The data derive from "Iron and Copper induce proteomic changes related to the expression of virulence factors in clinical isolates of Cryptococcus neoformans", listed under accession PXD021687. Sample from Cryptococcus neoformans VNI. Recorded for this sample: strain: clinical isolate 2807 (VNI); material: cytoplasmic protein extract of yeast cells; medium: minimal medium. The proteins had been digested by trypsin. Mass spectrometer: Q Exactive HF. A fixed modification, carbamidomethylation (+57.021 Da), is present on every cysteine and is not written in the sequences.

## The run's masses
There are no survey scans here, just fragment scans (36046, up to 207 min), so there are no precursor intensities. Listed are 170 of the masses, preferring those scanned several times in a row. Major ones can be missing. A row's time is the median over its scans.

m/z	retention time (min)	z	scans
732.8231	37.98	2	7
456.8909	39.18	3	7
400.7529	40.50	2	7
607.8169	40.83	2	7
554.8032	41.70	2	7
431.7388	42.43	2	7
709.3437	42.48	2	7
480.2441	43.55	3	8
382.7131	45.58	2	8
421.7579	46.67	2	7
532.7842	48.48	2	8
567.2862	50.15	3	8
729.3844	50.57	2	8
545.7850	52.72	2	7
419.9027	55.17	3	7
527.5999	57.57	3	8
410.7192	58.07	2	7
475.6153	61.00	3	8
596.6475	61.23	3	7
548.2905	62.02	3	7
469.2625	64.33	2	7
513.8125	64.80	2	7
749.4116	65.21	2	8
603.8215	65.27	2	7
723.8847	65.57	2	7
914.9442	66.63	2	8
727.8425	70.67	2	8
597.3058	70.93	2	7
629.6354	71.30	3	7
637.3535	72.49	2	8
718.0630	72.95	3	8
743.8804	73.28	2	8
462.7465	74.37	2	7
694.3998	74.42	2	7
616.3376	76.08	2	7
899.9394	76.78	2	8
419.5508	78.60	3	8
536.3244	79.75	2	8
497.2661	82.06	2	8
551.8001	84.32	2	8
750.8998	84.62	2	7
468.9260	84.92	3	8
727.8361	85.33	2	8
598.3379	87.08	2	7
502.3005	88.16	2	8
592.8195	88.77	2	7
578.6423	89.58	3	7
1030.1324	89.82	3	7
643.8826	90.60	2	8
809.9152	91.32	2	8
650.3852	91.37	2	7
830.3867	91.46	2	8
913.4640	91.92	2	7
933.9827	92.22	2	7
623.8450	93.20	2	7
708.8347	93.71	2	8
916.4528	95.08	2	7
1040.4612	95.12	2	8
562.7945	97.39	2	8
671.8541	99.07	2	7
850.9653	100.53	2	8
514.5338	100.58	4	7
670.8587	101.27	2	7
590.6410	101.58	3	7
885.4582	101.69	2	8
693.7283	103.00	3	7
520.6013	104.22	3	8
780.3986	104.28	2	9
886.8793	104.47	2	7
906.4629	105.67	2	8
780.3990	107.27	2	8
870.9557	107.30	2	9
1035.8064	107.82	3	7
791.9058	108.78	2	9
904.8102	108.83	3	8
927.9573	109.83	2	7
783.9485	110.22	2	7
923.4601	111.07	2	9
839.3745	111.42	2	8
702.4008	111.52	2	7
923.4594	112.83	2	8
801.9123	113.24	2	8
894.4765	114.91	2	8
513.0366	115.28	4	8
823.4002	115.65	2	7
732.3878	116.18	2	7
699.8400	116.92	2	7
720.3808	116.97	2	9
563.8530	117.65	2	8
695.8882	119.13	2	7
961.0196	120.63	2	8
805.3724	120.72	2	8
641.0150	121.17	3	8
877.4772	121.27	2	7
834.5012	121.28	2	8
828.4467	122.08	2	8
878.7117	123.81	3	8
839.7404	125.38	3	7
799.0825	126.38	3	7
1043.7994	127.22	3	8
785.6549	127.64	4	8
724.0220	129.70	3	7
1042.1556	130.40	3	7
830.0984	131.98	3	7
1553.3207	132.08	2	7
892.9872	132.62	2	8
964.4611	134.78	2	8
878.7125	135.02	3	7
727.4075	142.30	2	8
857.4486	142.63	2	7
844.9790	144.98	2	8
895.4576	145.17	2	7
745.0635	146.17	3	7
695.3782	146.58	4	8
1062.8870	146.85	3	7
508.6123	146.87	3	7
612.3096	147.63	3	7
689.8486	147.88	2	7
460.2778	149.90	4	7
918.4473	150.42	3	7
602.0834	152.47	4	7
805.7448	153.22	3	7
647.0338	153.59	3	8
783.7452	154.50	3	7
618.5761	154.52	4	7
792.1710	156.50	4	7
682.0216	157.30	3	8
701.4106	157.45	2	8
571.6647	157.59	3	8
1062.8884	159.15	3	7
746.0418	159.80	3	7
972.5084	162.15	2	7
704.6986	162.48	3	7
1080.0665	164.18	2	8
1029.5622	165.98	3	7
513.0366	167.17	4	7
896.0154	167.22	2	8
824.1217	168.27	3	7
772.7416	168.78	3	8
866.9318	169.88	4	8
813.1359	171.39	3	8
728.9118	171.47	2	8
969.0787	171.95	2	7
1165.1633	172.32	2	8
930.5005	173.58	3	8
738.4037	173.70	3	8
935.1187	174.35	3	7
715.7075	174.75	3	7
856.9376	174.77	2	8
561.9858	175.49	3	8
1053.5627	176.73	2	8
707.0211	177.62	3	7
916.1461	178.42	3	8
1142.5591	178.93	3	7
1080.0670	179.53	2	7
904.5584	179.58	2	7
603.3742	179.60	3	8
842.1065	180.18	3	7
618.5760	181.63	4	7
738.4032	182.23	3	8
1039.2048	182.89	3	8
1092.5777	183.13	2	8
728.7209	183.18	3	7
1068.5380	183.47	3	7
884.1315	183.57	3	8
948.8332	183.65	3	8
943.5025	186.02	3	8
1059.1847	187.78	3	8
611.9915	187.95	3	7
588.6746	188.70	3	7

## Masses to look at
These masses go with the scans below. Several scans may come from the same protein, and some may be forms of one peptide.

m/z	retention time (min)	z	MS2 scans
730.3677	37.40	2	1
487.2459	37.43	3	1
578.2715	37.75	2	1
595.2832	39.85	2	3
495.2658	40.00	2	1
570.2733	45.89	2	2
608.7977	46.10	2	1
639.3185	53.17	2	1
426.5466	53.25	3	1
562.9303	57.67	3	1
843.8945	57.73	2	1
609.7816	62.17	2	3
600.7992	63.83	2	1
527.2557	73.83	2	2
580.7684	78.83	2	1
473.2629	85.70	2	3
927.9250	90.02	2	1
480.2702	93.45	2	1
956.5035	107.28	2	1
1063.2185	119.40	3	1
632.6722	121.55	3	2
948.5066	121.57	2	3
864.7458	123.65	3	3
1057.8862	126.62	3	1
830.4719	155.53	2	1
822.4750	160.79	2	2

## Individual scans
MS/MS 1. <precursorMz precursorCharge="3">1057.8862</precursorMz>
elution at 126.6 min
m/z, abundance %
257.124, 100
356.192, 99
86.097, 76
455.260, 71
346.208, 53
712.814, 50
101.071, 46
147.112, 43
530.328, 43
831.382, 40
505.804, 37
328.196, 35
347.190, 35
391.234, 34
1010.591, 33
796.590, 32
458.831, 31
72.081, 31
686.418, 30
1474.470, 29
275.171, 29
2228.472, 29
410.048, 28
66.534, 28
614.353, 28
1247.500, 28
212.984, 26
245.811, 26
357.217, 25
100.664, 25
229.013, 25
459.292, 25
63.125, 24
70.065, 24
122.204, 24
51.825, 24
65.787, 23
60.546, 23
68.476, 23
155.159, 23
Top candidate: GGSMHIFTPSFFGGNGIVGAQVPVGAGVALAQK
Reliability: 90%
Peak labels: {"imm. P": 70.065, "imm. V": 72.081, "imm. L/I": 86.097, "imm. Q": 101.071, "y1": 147.112, "internal GAQ": 257.124, "y2": 275.171, "y3-18": 328.196, "y3": 346.208, "internal VGAQ": 356.192, "y4": 459.292, "y11^2": 505.804, "y5": 530.328, "y7": 686.418, "b8": 831.382, "y11": 1010.591}

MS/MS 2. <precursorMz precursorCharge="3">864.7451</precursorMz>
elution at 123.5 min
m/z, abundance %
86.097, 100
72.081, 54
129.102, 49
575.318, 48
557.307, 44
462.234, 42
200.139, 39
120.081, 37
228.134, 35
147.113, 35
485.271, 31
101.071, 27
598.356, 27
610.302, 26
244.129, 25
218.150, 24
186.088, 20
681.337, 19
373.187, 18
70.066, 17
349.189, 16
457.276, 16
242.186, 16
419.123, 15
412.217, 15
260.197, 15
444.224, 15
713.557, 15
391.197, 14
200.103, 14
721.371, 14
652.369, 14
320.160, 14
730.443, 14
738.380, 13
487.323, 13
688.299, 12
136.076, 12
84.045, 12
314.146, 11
Top candidate: AATFALYGDGAANQGQVFEAFNMAK
Reliability: 90%
Peak labels: {"imm. V": 72.081, "imm. E-18": 84.045, "imm. L/I": 86.097, "imm. Q": 101.071, "imm. F": 120.081, "y1-18": 129.102, "imm. Y": 136.076, "y1": 147.113, "internal AN": 186.088, "internal GAA": 200.103, "y2-18": 200.139, "y2": 218.150, "b3": 244.129, "internal ANQ": 314.146, "internal ATF": 320.160, "y3": 349.189, "b4-18": 373.187, "b4": 391.197, "b5-18": 444.224, "b5": 462.234, "b6-18": 557.307, "b6": 575.318, "y5": 610.302, "y6": 681.337, "b7": 738.380}
Probably co-isolated: NISGLLAASGITAAQVLK/2 at m/z 864.01, with b2 228.134, y2 260.197, b5 485.271, y4 487.323, b6 598.356, y7 730.443

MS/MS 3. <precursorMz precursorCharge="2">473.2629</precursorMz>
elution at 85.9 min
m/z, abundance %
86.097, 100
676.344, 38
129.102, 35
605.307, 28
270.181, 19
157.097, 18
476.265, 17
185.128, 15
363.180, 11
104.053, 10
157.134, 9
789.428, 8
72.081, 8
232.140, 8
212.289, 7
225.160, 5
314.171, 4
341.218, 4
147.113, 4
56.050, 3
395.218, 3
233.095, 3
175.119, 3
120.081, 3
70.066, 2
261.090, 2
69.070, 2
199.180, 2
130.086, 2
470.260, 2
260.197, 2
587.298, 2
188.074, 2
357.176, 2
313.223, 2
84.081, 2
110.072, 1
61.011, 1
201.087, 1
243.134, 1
Top candidate: GVIAELMGR
Reliability: 99%
Peak labels: {"imm. V": 72.081, "imm. L/I": 86.097, "imm. M": 104.053, "a2": 129.102, "b2": 157.097, "internal IA-28": 157.134, "y1": 175.119, "internal IA": 185.128, "internal AE": 201.087, "y2": 232.140, "internal EL": 243.134, "b3": 270.181, "a4": 313.223, "internal IAE": 314.171, "b4": 341.218, "y3": 363.180, "y7^2": 395.218, "b5": 470.260, "y4": 476.265, "y5-18": 587.298, "y5": 605.307, "y6": 676.344, "y7": 789.428}

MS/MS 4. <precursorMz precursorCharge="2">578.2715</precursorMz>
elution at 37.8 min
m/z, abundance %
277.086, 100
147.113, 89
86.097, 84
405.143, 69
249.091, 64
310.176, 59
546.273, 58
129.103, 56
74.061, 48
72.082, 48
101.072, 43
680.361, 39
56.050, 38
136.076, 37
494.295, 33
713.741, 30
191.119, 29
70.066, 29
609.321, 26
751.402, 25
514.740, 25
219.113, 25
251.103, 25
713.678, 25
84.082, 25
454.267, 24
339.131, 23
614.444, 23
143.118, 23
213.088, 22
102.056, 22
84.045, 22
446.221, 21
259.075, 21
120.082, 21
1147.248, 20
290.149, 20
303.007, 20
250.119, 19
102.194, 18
Top candidate: M[Oxidation]EQAADALYK
Reliability: 99%
Peak labels: {"imm. E-18": 84.045, "imm. K-17": 84.082, "imm. L/I": 86.097, "imm. Q": 101.072, "imm. E": 102.056, "y1-18": 129.103, "imm. Y": 136.076, "y1": 147.113, "b2-64": 213.088, "a2": 249.091, "b2-18": 259.075, "b2": 277.086, "y2": 310.176, "b3": 405.143, "y4": 494.295, "prec-64^2": 546.273, "y5": 609.321, "y6": 680.361, "y7": 751.402}

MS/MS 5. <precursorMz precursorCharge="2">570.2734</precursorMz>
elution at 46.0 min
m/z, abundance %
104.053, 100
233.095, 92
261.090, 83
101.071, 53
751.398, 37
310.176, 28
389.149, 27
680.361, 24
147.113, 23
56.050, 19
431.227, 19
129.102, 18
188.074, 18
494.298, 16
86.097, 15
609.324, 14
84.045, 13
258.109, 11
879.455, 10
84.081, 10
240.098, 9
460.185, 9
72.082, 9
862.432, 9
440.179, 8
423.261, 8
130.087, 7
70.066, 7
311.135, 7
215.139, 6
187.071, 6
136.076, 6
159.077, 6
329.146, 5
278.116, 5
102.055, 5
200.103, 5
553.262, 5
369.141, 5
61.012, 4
Compared with scan 4, the neutral mass is about 16.00 Da lighter. Shared peaks include scan 4's y1, y2, y4, y5, y6 and y7. Moved by the same mass: scan 4's b2 to 261.090, b3 to 389.149.
Top candidate: MEQAADALYK
Reliability: 99%
Peak labels: {"imm. E-18": 84.045, "imm. K-17": 84.081, "imm. L/I": 86.097, "imm. Q": 101.071, "imm. E": 102.055, "imm. M": 104.053, "y1-18": 129.102, "y1-17": 130.087, "imm. Y": 136.076, "y1": 147.113, "internal AD-28": 159.077, "internal AD": 187.071, "internal QA": 200.103, "a2": 233.095, "internal EQ-18": 240.098, "internal EQ": 258.109, "b2": 261.090, "y2": 310.176, "internal EQA-18": 311.135, "internal EQA": 329.146, "b3": 389.149, "y3": 423.261, "y8-18^2": 431.227, "b4": 460.185, "y4": 494.298, "y5": 609.324, "y6": 680.361, "y7": 751.398, "y8-17": 862.432, "y8": 879.455}

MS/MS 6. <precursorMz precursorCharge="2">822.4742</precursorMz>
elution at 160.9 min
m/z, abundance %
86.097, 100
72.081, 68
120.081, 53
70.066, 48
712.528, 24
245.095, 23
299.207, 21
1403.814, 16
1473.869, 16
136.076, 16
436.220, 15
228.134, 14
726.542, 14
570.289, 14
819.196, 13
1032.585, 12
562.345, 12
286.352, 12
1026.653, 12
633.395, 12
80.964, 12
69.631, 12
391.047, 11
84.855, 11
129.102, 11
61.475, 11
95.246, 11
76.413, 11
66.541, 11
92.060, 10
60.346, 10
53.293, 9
Top candidate: LGGVNEILSVLLMSAK
Reliability: 60%
Peak labels: {"imm. V": 72.081, "imm. L/I": 86.097, "y1-18": 129.102, "b3": 228.134, "y4": 436.220, "b6": 570.289}

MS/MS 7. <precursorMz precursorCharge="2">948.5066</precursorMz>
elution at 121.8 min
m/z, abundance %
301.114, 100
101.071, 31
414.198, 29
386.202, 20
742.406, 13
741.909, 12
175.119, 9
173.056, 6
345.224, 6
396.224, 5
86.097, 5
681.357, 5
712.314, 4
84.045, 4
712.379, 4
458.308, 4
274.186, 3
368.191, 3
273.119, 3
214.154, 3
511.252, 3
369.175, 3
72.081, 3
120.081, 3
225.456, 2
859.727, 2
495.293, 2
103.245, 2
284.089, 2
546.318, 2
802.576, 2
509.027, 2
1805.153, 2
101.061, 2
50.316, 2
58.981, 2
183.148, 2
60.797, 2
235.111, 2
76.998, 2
Top candidate: GDQIPGLQVNGMDILAVR
Reliability: 99%
Peak labels: {"imm. V": 72.081, "imm. Q-17": 84.045, "imm. L/I": 86.097, "imm. Q": 101.071, "b2": 173.056, "y1": 175.119, "a3": 273.119, "y2": 274.186, "b3-17": 284.089, "b3": 301.114, "y3": 345.224, "a4": 386.202, "internal QIPG": 396.224, "b4": 414.198, "y4": 458.308, "internal PGLQV": 495.293, "b5": 511.252, "b7": 681.357, "y14^2": 741.909, "y14^2 13C": 742.406}

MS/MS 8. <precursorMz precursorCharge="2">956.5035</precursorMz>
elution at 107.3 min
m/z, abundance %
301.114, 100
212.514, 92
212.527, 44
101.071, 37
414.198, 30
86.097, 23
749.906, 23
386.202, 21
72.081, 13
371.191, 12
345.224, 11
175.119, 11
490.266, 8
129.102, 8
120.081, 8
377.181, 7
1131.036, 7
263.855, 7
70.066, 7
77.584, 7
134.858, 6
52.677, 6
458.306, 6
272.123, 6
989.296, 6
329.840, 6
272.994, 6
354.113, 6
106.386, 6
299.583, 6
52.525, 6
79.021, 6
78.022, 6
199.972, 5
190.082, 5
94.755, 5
Relative to scan 7, the neutral mass is about 15.99 Da heavier. Recurring here: that scan's b3, b4, y1, y3 and y4. Shifted by that mass, divided by the ion's charge: that scan's y14^2 to 749.906.
Top candidate: GDQIPGLQVNGM[Oxidation]DILAVR
Reliability: 90%
Peak labels: {"imm. P": 70.066, "imm. V": 72.081, "imm. L/I": 86.097, "imm. Q": 101.071, "y1": 175.119, "b3": 301.114, "y3": 345.224, "a4": 386.202, "b4": 414.198, "y4": 458.306, "y14^2": 749.906}

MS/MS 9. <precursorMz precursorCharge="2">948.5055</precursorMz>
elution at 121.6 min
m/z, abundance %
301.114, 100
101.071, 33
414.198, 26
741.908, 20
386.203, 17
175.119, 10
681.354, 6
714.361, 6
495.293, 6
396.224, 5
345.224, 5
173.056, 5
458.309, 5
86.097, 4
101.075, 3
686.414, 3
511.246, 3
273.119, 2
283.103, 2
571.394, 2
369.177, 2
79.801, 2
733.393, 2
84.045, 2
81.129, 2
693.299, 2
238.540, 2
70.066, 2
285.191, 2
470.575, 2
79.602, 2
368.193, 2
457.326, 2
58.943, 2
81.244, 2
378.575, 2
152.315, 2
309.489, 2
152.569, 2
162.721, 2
Same precursor as scan 7 and at about the same time. Recurring here: scan 7's b3, b4, b5, b7, y1, y3, y4 and y14^2.
Top candidate: GDQIPGLQVNGMDILAVR
Reliability: 99%
Peak labels: {"imm. P": 70.066, "imm. Q-17": 84.045, "imm. L/I": 86.097, "imm. Q": 101.071, "b2": 173.056, "y1": 175.119, "a3": 273.119, "b3-18": 283.103, "b3": 301.114, "y3": 345.224, "a4": 386.203, "internal QIPG": 396.224, "b4": 414.198, "y4": 458.309, "internal PGLQV": 495.293, "b5": 511.246, "y5": 571.394, "b7": 681.354, "y6": 686.414, "y14-17^2": 733.393, "y14^2": 741.908}

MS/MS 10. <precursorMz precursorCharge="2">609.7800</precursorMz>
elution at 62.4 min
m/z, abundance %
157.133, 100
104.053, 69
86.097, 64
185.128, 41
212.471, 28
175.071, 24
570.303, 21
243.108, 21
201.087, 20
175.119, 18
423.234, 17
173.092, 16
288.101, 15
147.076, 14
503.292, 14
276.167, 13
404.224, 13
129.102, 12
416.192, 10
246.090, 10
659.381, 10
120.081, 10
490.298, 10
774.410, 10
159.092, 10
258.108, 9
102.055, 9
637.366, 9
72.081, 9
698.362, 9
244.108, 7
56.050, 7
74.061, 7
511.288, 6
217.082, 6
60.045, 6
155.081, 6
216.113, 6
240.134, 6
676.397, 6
Top candidate: SSMNTQFFTR
Reliability: 99%
Peak labels: {"a1": 60.045, "imm. T": 74.061, "imm. M": 104.053, "imm. F": 120.081, "a2": 147.076, "b2": 175.071, "y1": 175.119, "y2": 276.167, "b3-18": 288.101, "y3": 423.234, "y4": 570.303, "y5": 698.362}

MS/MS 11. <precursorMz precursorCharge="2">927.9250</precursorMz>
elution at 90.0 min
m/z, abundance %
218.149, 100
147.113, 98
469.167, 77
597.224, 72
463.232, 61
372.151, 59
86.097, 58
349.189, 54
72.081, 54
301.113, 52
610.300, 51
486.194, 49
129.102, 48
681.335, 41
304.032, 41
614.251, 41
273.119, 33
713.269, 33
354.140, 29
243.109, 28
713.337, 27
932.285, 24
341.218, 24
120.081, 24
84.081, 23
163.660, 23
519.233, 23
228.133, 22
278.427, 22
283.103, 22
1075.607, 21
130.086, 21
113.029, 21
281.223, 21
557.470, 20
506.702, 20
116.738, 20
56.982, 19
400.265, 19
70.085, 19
Relative to scan 2, this peptide measures about 737.38 Da lighter. Recurring here: scan 2's y1, y2, y3, y5 and y6.
Top candidate: GDGAANQGQVFEAFNMAK
Reliability: 99%
Peak labels: {"imm. V": 72.081, "imm. K-17": 84.081, "imm. F": 120.081, "y1-18": 129.102, "y1-17": 130.086, "y1": 147.113, "y2": 218.149, "internal QV": 228.133, "internal NQ": 243.109, "a4": 273.119, "b4-18": 283.103, "b4": 301.113, "y3": 349.189, "b5-18": 354.140, "b5": 372.151, "y4": 463.232, "b6-17": 469.167, "b6": 486.194, "b7-17": 597.224, "y5": 610.300, "b7": 614.251, "y6": 681.335}

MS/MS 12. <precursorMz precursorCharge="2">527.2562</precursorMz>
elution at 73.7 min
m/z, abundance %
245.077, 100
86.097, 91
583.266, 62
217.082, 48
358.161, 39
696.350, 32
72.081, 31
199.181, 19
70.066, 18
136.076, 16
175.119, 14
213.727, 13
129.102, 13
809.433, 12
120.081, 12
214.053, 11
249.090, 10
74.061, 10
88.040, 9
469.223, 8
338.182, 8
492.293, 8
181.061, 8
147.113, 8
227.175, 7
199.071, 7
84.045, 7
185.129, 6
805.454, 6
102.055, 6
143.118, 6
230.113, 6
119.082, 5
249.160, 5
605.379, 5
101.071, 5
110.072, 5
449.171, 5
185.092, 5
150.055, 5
Top candidate: DELINMYR
Reliability: 99%
Peak labels: {"imm. E-18": 84.045, "imm. L/I": 86.097, "a1": 88.040, "imm. E": 102.055, "imm. Y": 136.076, "y1": 175.119, "internal LI-28": 199.181, "a2": 217.082, "internal LI": 227.175, "b2": 245.077, "y2": 338.182, "b3": 358.161, "y3": 469.223, "y4": 583.266, "y5": 696.350, "y6": 809.433}

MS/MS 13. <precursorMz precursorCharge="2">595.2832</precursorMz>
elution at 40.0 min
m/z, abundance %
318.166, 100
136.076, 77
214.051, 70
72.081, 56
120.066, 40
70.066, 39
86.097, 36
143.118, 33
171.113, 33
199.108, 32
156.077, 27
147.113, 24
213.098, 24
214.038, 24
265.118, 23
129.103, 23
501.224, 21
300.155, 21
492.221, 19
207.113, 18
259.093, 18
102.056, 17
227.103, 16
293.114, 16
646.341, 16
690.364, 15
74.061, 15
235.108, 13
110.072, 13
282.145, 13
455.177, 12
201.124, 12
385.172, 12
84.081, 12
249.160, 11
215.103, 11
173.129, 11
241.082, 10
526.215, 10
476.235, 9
Top candidate: EEVDAAVEEAK
Reliability: 90%
Peak labels: {"imm. V": 72.081, "imm. K-17": 84.081, "a1": 102.056, "y1-18": 129.103, "y1": 147.113, "y2-17": 201.124, "b2-18": 241.082, "b2": 259.093, "b4-18": 455.177, "y4": 476.235, "b5-18": 526.215, "y6": 646.341}

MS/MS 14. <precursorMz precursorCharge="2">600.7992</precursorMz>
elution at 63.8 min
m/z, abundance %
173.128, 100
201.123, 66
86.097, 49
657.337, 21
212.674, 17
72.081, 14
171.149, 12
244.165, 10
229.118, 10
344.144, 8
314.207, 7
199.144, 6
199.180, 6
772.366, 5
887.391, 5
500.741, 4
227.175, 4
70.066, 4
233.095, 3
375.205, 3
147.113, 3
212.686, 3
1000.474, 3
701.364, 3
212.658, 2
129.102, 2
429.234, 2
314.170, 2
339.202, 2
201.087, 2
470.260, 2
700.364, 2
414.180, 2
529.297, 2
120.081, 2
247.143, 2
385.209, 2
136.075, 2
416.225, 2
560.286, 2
Top candidate: SIIDDPANMPK
Reliability: 99%
Peak labels: {"imm. P": 70.066, "imm. L/I": 86.097, "y1-18": 129.102, "y1": 147.113, "a2": 173.128, "internal II-28": 199.180, "b2": 201.123, "internal II": 227.175, "internal ID": 229.118, "y2": 244.165, "b3": 314.207, "internal IDD": 344.144, "y3": 375.205, "internal PANM": 414.180, "b4": 429.234, "y9^2": 500.741, "y5": 560.286, "y6": 657.337, "y7": 772.366, "y8": 887.391, "y9": 1000.474}

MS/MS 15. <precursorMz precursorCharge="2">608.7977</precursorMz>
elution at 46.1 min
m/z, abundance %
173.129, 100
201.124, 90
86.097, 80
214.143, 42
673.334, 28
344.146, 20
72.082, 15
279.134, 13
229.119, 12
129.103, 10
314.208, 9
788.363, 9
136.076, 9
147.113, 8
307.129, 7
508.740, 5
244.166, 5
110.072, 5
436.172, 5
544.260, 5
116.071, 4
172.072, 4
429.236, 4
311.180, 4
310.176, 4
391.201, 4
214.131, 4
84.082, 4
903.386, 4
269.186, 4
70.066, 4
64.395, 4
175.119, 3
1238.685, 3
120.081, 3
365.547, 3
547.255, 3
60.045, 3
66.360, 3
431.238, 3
Against scan 14, the neutral mass is about 16.00 Da heavier. Shared peaks include that scan's b2, b3, b4, y1 and y2. Shifted by that mass, divided by the ion's charge: scan 14's y3 to 391.201, y6 to 673.334, y7 to 788.363, y8 to 903.386, y9^2 to 508.740.
Top candidate: SIIDDPANM[Oxidation]PK
Reliability: 99%
Peak labels: {"a1": 60.045, "imm. P": 70.066, "imm. K-17": 84.082, "imm. L/I": 86.097, "y1-18": 129.103, "y1": 147.113, "a2": 173.129, "b2": 201.124, "internal ID": 229.119, "y2": 244.166, "b3": 314.208, "internal IDD": 344.146, "y3": 391.201, "b4": 429.236, "y9^2": 508.740, "b5": 544.260, "y6": 673.334, "y7": 788.363, "y8": 903.386}

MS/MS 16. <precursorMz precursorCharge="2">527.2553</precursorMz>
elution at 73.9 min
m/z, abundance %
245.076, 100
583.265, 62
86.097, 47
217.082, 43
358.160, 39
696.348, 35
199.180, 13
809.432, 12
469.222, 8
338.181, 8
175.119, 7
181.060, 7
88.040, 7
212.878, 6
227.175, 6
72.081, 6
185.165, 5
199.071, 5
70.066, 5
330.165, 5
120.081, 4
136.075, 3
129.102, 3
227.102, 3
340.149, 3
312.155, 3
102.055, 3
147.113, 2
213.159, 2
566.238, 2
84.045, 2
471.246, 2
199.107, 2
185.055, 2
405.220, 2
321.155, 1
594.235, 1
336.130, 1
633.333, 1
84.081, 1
Same precursor as scan 12 and at about the same time. Shared peaks include that scan's b2, b3, y1, y2, y3, y4, y5 and y6.
Top candidate: DELINMYR
Reliability: 99%
Peak labels: {"imm. E-18": 84.045, "imm. L/I": 86.097, "a1": 88.040, "imm. E": 102.055, "imm. Y": 136.075, "y1": 175.119, "internal LI-28": 199.180, "a2": 217.082, "internal LI": 227.175, "b2": 245.076, "y2-17": 321.155, "a3": 330.165, "y2": 338.181, "b3-18": 340.149, "b3": 358.160, "y6^2": 405.220, "y3": 469.222, "b4": 471.246, "y4-17": 566.238, "y4": 583.265, "y5": 696.348, "y6": 809.432}

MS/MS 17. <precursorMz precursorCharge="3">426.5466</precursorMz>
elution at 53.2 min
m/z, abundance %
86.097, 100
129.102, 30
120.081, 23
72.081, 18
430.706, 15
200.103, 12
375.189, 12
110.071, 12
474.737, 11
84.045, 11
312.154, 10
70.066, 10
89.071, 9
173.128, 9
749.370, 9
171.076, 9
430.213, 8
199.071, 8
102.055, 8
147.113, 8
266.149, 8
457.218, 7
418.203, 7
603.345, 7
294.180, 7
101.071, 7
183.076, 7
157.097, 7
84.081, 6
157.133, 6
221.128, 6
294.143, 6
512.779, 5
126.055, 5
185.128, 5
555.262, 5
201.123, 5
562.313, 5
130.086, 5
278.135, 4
Top candidate: ESLAQGFNHFK
Reliability: 90%
Peak labels: {"imm. E-18": 84.045, "imm. K-17": 84.081, "imm. L/I": 86.097, "imm. Q": 101.071, "a1": 102.055, "imm. H": 110.071, "imm. F": 120.081, "y1-18": 129.102, "y1-17": 130.086, "y1": 147.113, "internal LA-28": 157.133, "internal SL-28": 173.128, "internal LA": 185.128, "b2-18": 199.071, "internal AQ": 200.103, "internal SL": 201.123, "y2": 294.180, "b3-18": 312.154, "y6^2": 375.189, "y7-17^2": 430.706, "y8^2": 474.737, "y6": 749.370}

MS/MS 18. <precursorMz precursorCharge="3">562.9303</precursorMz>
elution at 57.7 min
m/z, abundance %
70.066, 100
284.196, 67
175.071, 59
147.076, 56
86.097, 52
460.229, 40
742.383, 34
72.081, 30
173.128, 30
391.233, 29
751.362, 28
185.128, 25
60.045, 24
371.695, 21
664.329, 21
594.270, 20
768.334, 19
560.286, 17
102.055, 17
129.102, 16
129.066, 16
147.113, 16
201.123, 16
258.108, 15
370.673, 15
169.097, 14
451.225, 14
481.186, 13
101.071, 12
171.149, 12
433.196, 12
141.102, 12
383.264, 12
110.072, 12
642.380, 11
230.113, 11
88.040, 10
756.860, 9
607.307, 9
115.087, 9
Top candidate: SSPMHDLPASGSEPFK
Reliability: 99%
Peak labels: {"a1": 60.045, "imm. P": 70.066, "imm. L/I": 86.097, "imm. D": 88.040, "imm. E": 102.055, "imm. H": 110.072, "y1-18": 129.102, "internal PA-28": 141.102, "a2": 147.076, "y1": 147.113, "internal PA": 169.097, "b2": 175.071, "y3": 391.233, "b8^2": 433.196, "y9-18^2": 451.225, "y9^2": 460.229, "internal PMHD": 481.186, "internal PMHDL": 594.270, "y5": 607.307, "y6": 664.329, "y7": 751.362, "y14^2": 756.860, "b7": 768.334}

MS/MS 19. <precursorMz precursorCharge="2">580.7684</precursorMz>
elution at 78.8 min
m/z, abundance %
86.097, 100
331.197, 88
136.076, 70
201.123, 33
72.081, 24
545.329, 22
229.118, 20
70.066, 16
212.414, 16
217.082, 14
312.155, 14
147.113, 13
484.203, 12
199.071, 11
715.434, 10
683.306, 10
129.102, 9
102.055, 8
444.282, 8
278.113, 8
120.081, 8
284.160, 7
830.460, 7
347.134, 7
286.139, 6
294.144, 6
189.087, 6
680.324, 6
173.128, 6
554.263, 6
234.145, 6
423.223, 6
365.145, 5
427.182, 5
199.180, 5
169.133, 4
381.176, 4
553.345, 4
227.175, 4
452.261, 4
Top candidate: GGYSIEMFEK
Reliability: 99%
Peak labels: {"imm. L/I": 86.097, "imm. E": 102.055, "imm. F": 120.081, "y1-18": 129.102, "imm. Y": 136.076, "y1": 147.113, "b3": 278.113, "b4-18": 347.134, "b4": 365.145, "y3": 423.223, "y4": 554.263, "y5": 683.306}
Probably co-isolated: ESIDGITIPSK/2 at m/z 580.31, with b2 217.082, y2 234.145, y3 331.197, y4 444.282, y5 545.329, y7 715.434, y8 830.460

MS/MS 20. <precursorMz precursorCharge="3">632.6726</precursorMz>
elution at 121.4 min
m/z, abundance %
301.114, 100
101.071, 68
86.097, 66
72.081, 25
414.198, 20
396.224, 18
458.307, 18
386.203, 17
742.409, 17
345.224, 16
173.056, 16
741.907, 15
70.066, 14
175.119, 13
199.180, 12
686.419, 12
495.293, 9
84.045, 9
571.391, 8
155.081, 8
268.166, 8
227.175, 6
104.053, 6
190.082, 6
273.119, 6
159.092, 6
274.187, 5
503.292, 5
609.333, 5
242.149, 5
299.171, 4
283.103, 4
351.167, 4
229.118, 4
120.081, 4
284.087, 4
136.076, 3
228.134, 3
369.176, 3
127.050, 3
The same neutral mass as scan 9, at another charge and at about the same time. Shared peaks include scan 9's b3, b4, y1, y3, y4, y5, y6 and y14^2.
Top candidate: GDQIPGLQVNGMDILAVR
Reliability: 99%
Peak labels: {"imm. P": 70.066, "imm. V": 72.081, "imm. Q-17": 84.045, "imm. L/I": 86.097, "imm. Q": 101.071, "imm. M": 104.053, "internal PG": 155.081, "b2": 173.056, "y1": 175.119, "internal IL-28": 199.180, "internal IL": 227.175, "internal QV": 228.134, "internal DI": 229.118, "internal QI": 242.149, "internal IPG": 268.166, "a3": 273.119, "y2": 274.187, "b3-18": 283.103, "b3-17": 284.087, "internal GLQ": 299.171, "b3": 301.114, "y3": 345.224, "a4": 386.203, "internal QIPG": 396.224, "b4": 414.198, "y4": 458.307, "internal PGLQV": 495.293, "y5": 571.391, "internal PGLQVN": 609.333, "y6": 686.419, "y14^2": 741.907, "y14^2 13C": 742.409}

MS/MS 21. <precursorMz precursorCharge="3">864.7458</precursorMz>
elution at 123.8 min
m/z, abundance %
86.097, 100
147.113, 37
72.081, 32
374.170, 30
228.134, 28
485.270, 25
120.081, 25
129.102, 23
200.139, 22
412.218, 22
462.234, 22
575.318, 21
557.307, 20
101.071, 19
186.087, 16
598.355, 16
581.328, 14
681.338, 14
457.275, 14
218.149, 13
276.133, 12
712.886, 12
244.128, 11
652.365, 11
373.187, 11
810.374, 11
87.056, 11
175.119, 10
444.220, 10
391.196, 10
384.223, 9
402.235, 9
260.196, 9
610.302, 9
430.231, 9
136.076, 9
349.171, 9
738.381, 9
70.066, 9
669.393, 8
The same precursor as scan 2 and at about the same time. The peaks in common include that scan's b4, b5, b6, b7, y1, y2, y5 and y6.
Top candidate: AATFALYGDGAANQGQVFEAFNMAK
Reliability: 90%
Peak labels: {"imm. V": 72.081, "imm. L/I": 86.097, "imm. N": 87.056, "imm. Q": 101.071, "imm. F": 120.081, "y1-18": 129.102, "imm. Y": 136.076, "y1": 147.113, "internal AN": 186.087, "y2-18": 200.139, "y2": 218.149, "internal QV": 228.134, "b3": 244.128, "b4-18": 373.187, "b4": 391.196, "b5-18": 444.220, "b5": 462.234, "b6-18": 557.307, "b6": 575.318, "y5": 610.302, "y6": 681.338, "b7": 738.381, "y7": 810.374}

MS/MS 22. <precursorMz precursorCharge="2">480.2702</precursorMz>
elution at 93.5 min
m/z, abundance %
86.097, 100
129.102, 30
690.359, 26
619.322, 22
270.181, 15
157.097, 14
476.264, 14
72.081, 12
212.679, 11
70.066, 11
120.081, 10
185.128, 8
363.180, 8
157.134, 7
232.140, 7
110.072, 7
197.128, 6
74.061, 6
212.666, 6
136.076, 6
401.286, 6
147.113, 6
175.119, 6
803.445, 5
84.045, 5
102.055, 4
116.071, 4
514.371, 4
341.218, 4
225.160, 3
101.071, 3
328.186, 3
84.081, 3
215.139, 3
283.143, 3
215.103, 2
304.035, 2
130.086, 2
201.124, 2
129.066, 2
Compared with scan 3, this peptide measures about 14.01 Da heavier. Recurring here: that scan's b2, b3, b4, y1, y2, y3 and y4. Shifted by that mass: that scan's y5 to 619.322, y6 to 690.359, y7 to 803.445.
Top candidate: GVIAE[Methyl]LMGR
Reliability: 90%
Peak labels: {"imm. V": 72.081, "imm. L/I": 86.097, "a2": 129.102, "b2": 157.097, "internal IA-28": 157.134, "y1": 175.119, "internal IA": 185.128, "internal AE[Methyl]": 215.103, "y2": 232.140, "b3": 270.181, "internal IAE[Methyl]": 328.186, "b4": 341.218, "y3": 363.180, "y4": 476.264, "y5": 619.322, "y6": 690.359, "y7": 803.445}

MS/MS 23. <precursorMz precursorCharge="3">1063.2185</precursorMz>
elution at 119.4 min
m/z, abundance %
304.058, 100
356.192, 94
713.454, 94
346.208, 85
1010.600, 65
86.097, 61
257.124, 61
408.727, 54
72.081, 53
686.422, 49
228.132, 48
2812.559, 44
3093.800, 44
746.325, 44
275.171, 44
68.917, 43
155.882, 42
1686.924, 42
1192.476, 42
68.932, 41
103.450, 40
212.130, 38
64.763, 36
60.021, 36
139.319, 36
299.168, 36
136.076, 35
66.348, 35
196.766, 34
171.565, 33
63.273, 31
Relative to scan 1, the neutral mass is about 16.00 Da heavier. Shared peaks include scan 1's y2, y3, y7 and y11.
Top candidate: GGSM[Oxidation]HIFTPSFFGGNGIVGAQVPVGAGVALAQK
Reliability: 60%
Peak labels: {"imm. V": 72.081, "imm. L/I": 86.097, "internal GAQ": 257.124, "y2": 275.171, "y3": 346.208, "internal VGAQ": 356.192, "y7": 686.422, "b7": 746.325, "y11": 1010.600}

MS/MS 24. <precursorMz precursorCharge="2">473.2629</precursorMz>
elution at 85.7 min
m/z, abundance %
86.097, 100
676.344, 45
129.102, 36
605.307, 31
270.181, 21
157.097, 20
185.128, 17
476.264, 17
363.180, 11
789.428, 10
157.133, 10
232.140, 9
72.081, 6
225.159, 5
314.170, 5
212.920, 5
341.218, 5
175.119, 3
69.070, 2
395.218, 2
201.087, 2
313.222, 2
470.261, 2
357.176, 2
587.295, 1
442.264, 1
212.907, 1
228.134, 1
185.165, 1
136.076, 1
Same precursor as scan 3 and at about the same time. Shared peaks include scan 3's y1, y2, y3, y4, y5, y6, y7 and y7^2.
Top candidate: GVIAELMGR
Reliability: 99%
Peak labels: {"imm. V": 72.081, "imm. L/I": 86.097, "a2": 129.102, "b2": 157.097, "internal IA-28": 157.133, "y1": 175.119, "internal IA": 185.128, "internal AE": 201.087, "y2": 232.140, "b3": 270.181, "a4": 313.222, "internal IAE": 314.170, "b4": 341.218, "y3": 363.180, "y7^2": 395.218, "a5": 442.264, "b5": 470.261, "y4": 476.264, "y5-18": 587.295, "y5": 605.307, "y6": 676.344, "y7": 789.428}

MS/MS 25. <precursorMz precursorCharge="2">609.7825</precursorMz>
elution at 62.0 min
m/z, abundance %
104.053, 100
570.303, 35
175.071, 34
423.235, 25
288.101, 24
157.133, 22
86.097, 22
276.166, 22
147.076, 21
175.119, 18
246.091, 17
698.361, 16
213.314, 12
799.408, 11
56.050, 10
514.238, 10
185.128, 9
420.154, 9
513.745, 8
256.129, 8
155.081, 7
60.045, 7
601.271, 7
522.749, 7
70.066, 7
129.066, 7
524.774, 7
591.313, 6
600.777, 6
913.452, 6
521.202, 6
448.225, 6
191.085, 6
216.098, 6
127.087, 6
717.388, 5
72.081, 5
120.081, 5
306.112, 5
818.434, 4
Same precursor as scan 10 and at about the same time. Shared peaks include scan 10's b2, y1, y2, y3, y4 and y5.
Top candidate: SSMNTQFFTR
Reliability: 99%
Peak labels: {"a1": 60.045, "imm. M": 104.053, "imm. F": 120.081, "a2": 147.076, "b2": 175.071, "y1": 175.119, "internal NT": 216.098, "internal MN": 246.091, "y2": 276.166, "b3-18": 288.101, "b3": 306.112, "b4": 420.154, "y3": 423.235, "y7-18^2": 448.225, "y8-18^2": 513.745, "y8-17^2": 514.238, "b5": 521.202, "y8^2": 522.749, "y4": 570.303, "prec-18^2": 600.777, "prec-17^2": 601.271, "y5": 698.361, "y6": 799.408, "y7": 913.452}

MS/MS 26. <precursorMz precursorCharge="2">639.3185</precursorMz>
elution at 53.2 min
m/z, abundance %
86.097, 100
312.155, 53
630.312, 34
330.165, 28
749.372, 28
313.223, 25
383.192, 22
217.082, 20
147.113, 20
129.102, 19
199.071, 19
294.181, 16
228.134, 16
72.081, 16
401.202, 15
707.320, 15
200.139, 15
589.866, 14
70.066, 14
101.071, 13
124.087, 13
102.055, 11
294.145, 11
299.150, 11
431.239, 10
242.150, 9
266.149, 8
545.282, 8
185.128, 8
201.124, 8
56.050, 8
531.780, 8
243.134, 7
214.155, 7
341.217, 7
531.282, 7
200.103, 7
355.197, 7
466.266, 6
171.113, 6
The same neutral mass as scan 17, at another charge and at about the same time. Recurring here: scan 17's y1, y2 and y6.
Top candidate: ESLAQGFNHFK
Reliability: 99%
Peak labels: {"imm. L/I": 86.097, "imm. Q": 101.071, "a1": 102.055, "y1-18": 129.102, "y1": 147.113, "internal LA": 185.128, "b2-18": 199.071, "internal AQ": 200.103, "internal SL": 201.124, "b2": 217.082, "y2": 294.181, "b3-18": 312.155, "b3": 330.165, "b4-18": 383.192, "b4": 401.202, "y3": 431.239, "y9^2": 531.282, "y9^2 13C": 531.780, "y4": 545.282, "prec-18^2": 630.312, "y6": 749.372}

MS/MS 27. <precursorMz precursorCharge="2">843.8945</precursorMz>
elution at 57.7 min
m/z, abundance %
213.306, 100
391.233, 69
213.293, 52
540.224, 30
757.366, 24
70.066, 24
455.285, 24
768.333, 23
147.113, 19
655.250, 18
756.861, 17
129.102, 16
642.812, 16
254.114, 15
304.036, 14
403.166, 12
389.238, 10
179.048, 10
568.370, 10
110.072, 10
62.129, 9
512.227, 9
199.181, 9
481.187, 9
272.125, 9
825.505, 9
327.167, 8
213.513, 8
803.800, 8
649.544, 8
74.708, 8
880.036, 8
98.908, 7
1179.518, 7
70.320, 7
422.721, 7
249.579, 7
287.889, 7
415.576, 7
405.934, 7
Same neutral mass as scan 18, in a different charge state and at about the same time. Recurring here: scan 18's b7, y1, y3 and y14^2.
Top candidate: SSPMHDLPASGSEPFK
Reliability: 99%
Peak labels: {"imm. P": 70.066, "imm. H": 110.072, "y1-18": 129.102, "y1": 147.113, "b3-18": 254.114, "b3": 272.125, "y3": 391.233, "b4": 403.166, "internal PMHD": 481.187, "b10^2": 512.227, "b5": 540.224, "y12^2": 642.812, "b6": 655.250, "y14^2": 756.861, "y14^2 13C": 757.366, "b7": 768.333}

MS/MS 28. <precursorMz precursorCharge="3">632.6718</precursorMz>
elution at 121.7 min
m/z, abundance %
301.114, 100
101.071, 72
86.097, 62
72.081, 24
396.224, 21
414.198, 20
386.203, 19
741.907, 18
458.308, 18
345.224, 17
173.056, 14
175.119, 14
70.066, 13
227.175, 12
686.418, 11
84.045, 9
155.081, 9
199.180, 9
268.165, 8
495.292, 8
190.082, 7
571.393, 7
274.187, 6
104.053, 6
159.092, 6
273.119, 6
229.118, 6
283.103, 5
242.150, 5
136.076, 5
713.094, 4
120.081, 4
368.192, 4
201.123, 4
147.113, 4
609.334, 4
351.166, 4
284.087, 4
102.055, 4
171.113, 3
The same precursor as scan 20 and at about the same time. Recurring here: scan 20's b4, y1, y2, y3, y4, y5, y6 and y14^2.
Top candidate: GDQIPGLQVNGMDILAVR
Reliability: 99%
Peak labels: {"imm. P": 70.066, "imm. V": 72.081, "imm. Q-17": 84.045, "imm. L/I": 86.097, "imm. Q": 101.071, "imm. M": 104.053, "internal PG": 155.081, "internal GL": 171.113, "b2": 173.056, "y1": 175.119, "internal IL-28": 199.180, "internal DI-28": 201.123, "internal IL": 227.175, "internal DI": 229.118, "internal QI": 242.150, "internal IPG": 268.165, "a3": 273.119, "y2": 274.187, "b3-18": 283.103, "b3-17": 284.087, "b3": 301.114, "y3": 345.224, "a4": 386.203, "internal QIPG": 396.224, "b4": 414.198, "y4": 458.308, "internal PGLQV": 495.292, "y5": 571.393, "internal PGLQVN": 609.334, "y6": 686.418, "y14^2": 741.907}

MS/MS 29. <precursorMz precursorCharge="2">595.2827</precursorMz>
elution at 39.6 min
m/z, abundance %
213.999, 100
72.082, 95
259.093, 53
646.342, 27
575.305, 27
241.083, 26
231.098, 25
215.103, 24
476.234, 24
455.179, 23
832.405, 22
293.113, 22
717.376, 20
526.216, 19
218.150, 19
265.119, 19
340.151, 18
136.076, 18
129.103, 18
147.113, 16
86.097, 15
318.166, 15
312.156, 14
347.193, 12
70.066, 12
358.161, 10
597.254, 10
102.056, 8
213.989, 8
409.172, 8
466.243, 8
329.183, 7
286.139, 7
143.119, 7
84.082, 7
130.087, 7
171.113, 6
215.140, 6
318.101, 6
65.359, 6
The same precursor as scan 13 and at about the same time. The peaks in common include that scan's b2, y1, y4 and y6.
Top candidate: EEVDAAVEEAK
Reliability: 99%
Peak labels: {"imm. V": 72.082, "imm. K-17": 84.082, "a1": 102.056, "y1-18": 129.103, "y1-17": 130.087, "internal AV-28": 143.119, "y1": 147.113, "internal AV": 171.113, "internal VD": 215.103, "y2": 218.150, "a2": 231.098, "b2-18": 241.083, "b2": 259.093, "internal VDA": 286.139, "y3-18": 329.183, "b3-18": 340.151, "y3": 347.193, "b3": 358.161, "b4-18": 455.179, "y9^2": 466.243, "y4": 476.234, "b5-18": 526.216, "y5": 575.305, "b6-18": 597.254, "y6": 646.342, "y7": 717.376, "y8": 832.405}

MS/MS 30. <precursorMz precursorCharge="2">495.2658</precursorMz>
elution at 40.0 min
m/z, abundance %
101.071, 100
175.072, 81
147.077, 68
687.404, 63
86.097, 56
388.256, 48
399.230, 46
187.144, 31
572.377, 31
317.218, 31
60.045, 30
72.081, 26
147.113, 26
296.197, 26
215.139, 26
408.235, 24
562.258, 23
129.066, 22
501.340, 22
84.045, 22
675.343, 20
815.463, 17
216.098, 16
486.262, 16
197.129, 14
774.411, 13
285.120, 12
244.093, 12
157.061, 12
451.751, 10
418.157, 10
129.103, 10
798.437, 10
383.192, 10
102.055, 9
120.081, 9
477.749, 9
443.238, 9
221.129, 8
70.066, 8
Top candidate: SSQDAIAGLK
Reliability: 99%
Peak labels: {"a1": 60.045, "imm. Q-17": 84.045, "imm. L/I": 86.097, "imm. Q": 101.071, "internal AG": 129.066, "y1-18": 129.103, "a2": 147.077, "y1": 147.113, "b2-18": 157.061, "b2": 175.072, "internal SQ": 216.098, "internal QD": 244.093, "b3-18": 285.120, "y3": 317.218, "y4": 388.256, "y8-18^2": 399.230, "y8^2": 408.235, "b4": 418.157, "y9-17^2": 443.238, "y9^2": 451.751, "prec-18^2": 486.262, "y5": 501.340, "y6": 572.377, "y7": 687.404, "y8-17": 798.437, "y8": 815.463}

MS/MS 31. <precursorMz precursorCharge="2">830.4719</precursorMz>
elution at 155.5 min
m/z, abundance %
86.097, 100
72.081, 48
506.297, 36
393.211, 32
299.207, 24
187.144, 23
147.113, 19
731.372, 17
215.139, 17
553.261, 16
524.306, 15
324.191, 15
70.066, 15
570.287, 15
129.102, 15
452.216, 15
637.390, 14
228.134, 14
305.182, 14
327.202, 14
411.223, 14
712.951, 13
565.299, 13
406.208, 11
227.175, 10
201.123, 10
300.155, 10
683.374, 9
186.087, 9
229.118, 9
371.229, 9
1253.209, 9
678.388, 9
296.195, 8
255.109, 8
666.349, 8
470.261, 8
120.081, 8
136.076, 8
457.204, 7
Top candidate: LGGVNEILSVLLM[Oxidation]SAK
Reliability: 99%
Peak labels: {"imm. V": 72.081, "imm. L/I": 86.097, "y1-18": 129.102, "y1": 147.113, "y2-17": 201.123, "internal IL": 227.175, "b3": 228.134, "a4": 299.207, "y3": 305.182, "b4": 327.202, "y4": 452.216, "internal NEIL": 470.261, "b6-17": 553.261, "y5": 565.299, "b6": 570.287, "b7-17": 666.349, "y6": 678.388, "b7": 683.374}

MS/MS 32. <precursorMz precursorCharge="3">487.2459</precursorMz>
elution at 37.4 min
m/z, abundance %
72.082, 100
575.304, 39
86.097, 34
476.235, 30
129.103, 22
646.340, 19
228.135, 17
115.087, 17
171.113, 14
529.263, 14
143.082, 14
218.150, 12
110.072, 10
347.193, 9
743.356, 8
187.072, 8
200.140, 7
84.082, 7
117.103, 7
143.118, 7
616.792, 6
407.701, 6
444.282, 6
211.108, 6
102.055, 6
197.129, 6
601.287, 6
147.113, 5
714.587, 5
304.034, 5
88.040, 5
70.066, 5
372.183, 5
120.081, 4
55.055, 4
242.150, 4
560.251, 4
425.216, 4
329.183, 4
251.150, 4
Relative to scan 13, this peptide measures about 270.16 Da heavier. The peaks in common include that scan's y1, y4 and y6. Moved by the same mass: scan 13's b2 to 529.263 (b5 here).
Top candidate: AAKEEVDAAVEEAK
Reliability: 99%
Peak labels: {"imm. V": 72.082, "imm. K-17": 84.082, "imm. D": 88.040, "imm. E": 102.055, "a2": 115.087, "y1-18": 129.103, "b2": 143.082, "internal AV-28": 143.118, "y1": 147.113, "internal AV": 171.113, "internal DA": 187.072, "y2-18": 200.140, "y2": 218.150, "internal AAV": 242.150, "y3-18": 329.183, "y3": 347.193, "b7^2": 372.183, "b8^2": 407.701, "y4": 476.235, "b5": 529.263, "y5": 575.304, "y6": 646.340, "b7": 743.356}

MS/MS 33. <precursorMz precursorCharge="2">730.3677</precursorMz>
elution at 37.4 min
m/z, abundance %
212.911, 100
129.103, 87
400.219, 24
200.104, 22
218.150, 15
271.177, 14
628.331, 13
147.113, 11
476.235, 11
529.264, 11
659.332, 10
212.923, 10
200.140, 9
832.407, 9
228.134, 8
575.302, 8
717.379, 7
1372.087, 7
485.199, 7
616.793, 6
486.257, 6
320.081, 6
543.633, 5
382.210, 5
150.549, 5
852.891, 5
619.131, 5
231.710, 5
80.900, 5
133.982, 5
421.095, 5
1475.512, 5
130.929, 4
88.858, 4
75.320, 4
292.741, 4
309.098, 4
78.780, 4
Same neutral mass as scan 32, in a different charge state and at about the same time. Recurring here: scan 32's b5, y1, y2, y4 and y5.
Top candidate: AAKEEVDAAVEEAK
Reliability: 99%
Peak labels: {"y1-18": 129.103, "y1": 147.113, "y2-18": 200.140, "y2": 218.150, "b3": 271.177, "b4-18": 382.210, "b4": 400.219, "y4": 476.235, "internal KEEV": 486.257, "b5": 529.264, "y5": 575.302, "b6": 628.331, "y12^2": 659.332, "y7": 717.379, "y8": 832.407}

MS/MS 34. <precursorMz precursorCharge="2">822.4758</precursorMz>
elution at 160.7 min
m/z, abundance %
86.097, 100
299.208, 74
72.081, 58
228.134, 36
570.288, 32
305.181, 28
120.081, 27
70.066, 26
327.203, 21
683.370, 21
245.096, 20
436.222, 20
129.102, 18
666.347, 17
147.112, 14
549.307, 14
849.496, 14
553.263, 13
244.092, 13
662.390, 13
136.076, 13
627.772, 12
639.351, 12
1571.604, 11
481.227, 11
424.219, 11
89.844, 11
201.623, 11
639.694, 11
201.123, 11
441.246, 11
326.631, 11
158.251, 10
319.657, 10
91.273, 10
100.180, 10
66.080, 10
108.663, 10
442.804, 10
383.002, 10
Relative to scan 31, the neutral mass is about 15.99 Da lighter. Shared peaks include that scan's b3, b4, b6, b7, y1 and y3. Shifted by that mass: scan 31's y4 to 436.222, y5 to 549.307, y6 to 662.390.
Top candidate: LGGVNEILSVLLMSAK
Reliability: 99%
Peak labels: {"imm. V": 72.081, "imm. L/I": 86.097, "y1-18": 129.102, "y1": 147.112, "y2-17": 201.123, "b3": 228.134, "internal NE": 244.092, "a4": 299.208, "y3": 305.181, "b4": 327.203, "b5-17": 424.219, "y4": 436.222, "b5": 441.246, "y5": 549.307, "b6-17": 553.263, "b6": 570.288, "y6": 662.390, "b7-17": 666.347, "b7": 683.370}

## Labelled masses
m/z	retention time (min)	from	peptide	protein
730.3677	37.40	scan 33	AAKEEVDAAVEEAK	Pyruvate dehydrogenase E1 component subunit alpha (J9VTB3)
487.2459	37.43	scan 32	AAKEEVDAAVEEAK	Pyruvate dehydrogenase E1 component subunit alpha (J9VTB3)
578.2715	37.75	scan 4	M[Oxidation]EQAADALYK	Pyruvate dehydrogenase E1 component subunit alpha (J9VTB3)
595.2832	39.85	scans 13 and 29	EEVDAAVEEAK	Pyruvate dehydrogenase E1 component subunit alpha (J9VTB3)
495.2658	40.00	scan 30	SSQDAIAGLK	Pyruvate dehydrogenase E1 component subunit alpha (J9VTB3)
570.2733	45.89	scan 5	MEQAADALYK	Pyruvate dehydrogenase E1 component subunit alpha (J9VTB3)
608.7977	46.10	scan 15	SIIDDPANM[Oxidation]PK	L-fuconate dehydratase (J9VFH5)
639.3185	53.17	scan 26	ESLAQGFNHFK	L-fuconate dehydratase (J9VFH5)
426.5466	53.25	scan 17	ESLAQGFNHFK	L-fuconate dehydratase (J9VFH5)
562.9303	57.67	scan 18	SSPMHDLPASGSEPFK	Pyruvate dehydrogenase E1 component subunit alpha (J9VTB3)
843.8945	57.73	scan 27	SSPMHDLPASGSEPFK	Pyruvate dehydrogenase E1 component subunit alpha (J9VTB3)
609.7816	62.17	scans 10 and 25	SSMNTQFFTR	Pyruvate dehydrogenase E1 component subunit alpha (J9VTB3)
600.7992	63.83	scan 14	SIIDDPANMPK	L-fuconate dehydratase (J9VFH5)
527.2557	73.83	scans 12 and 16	DELINMYR	Pyruvate dehydrogenase E1 component subunit alpha (J9VTB3)
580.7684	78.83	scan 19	GGYSIEMFEK	L-fuconate dehydratase (J9VFH5)
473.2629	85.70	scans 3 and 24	GVIAELMGR	Pyruvate dehydrogenase E1 component subunit alpha (J9VTB3)
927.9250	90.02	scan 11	GDGAANQGQVFEAFNMAK	Pyruvate dehydrogenase E1 component subunit alpha (J9VTB3)
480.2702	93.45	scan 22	GVIAE[Methyl]LMGR	Pyruvate dehydrogenase E1 component subunit alpha (J9VTB3)
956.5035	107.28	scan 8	GDQIPGLQVNGM[Oxidation]DILAVR	Pyruvate dehydrogenase E1 component subunit alpha (J9VTB3)
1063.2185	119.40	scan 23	GGSM[Oxidation]HIFTPSFFGGNGIVGAQVPVGAGVALAQK (uncertain)	Pyruvate dehydrogenase E1 component subunit alpha (J9VTB3), if the peptide is right
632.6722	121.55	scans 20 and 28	GDQIPGLQVNGMDILAVR	Pyruvate dehydrogenase E1 component subunit alpha (J9VTB3)
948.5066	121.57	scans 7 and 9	GDQIPGLQVNGMDILAVR	Pyruvate dehydrogenase E1 component subunit alpha (J9VTB3)
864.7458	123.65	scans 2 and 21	AATFALYGDGAANQGQVFEAFNMAK	Pyruvate dehydrogenase E1 component subunit alpha (J9VTB3)
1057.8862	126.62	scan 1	GGSMHIFTPSFFGGNGIVGAQVPVGAGVALAQK	Pyruvate dehydrogenase E1 component subunit alpha (J9VTB3)
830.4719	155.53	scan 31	LGGVNEILSVLLM[Oxidation]SAK	L-fuconate dehydratase (J9VFH5)
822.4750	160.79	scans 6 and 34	LGGVNEILSVLLMSAK	L-fuconate dehydratase (J9VFH5)

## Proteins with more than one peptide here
- Scans 1, 2, 3, 4, 5, 7, 8, 9, 10, 11, 12, 13, 16, 18, 20, 21, 22, 24, 25, 27, 28, 29, 30, 32 and 33: 12 peptides of Pyruvate dehydrogenase E1 component subunit alpha (CNAG_07660, J9VTB3). These scans cover residues 39-54, 79-86, 94-103, 153-161, 170-202, 208-232, 256-283, 332-341 and 361-374 of its 413 residues. Scan 23 may belong here too.
- Scans 14, 15, 17, 19, 26, 31 and 34: 4 peptides of L-fuconate dehydratase (CNAG_03599, J9VFH5). These scans cover residues 357-367, 386-396, 503-518 and 586-595 of its 621 residues. Scan 6 may belong here too.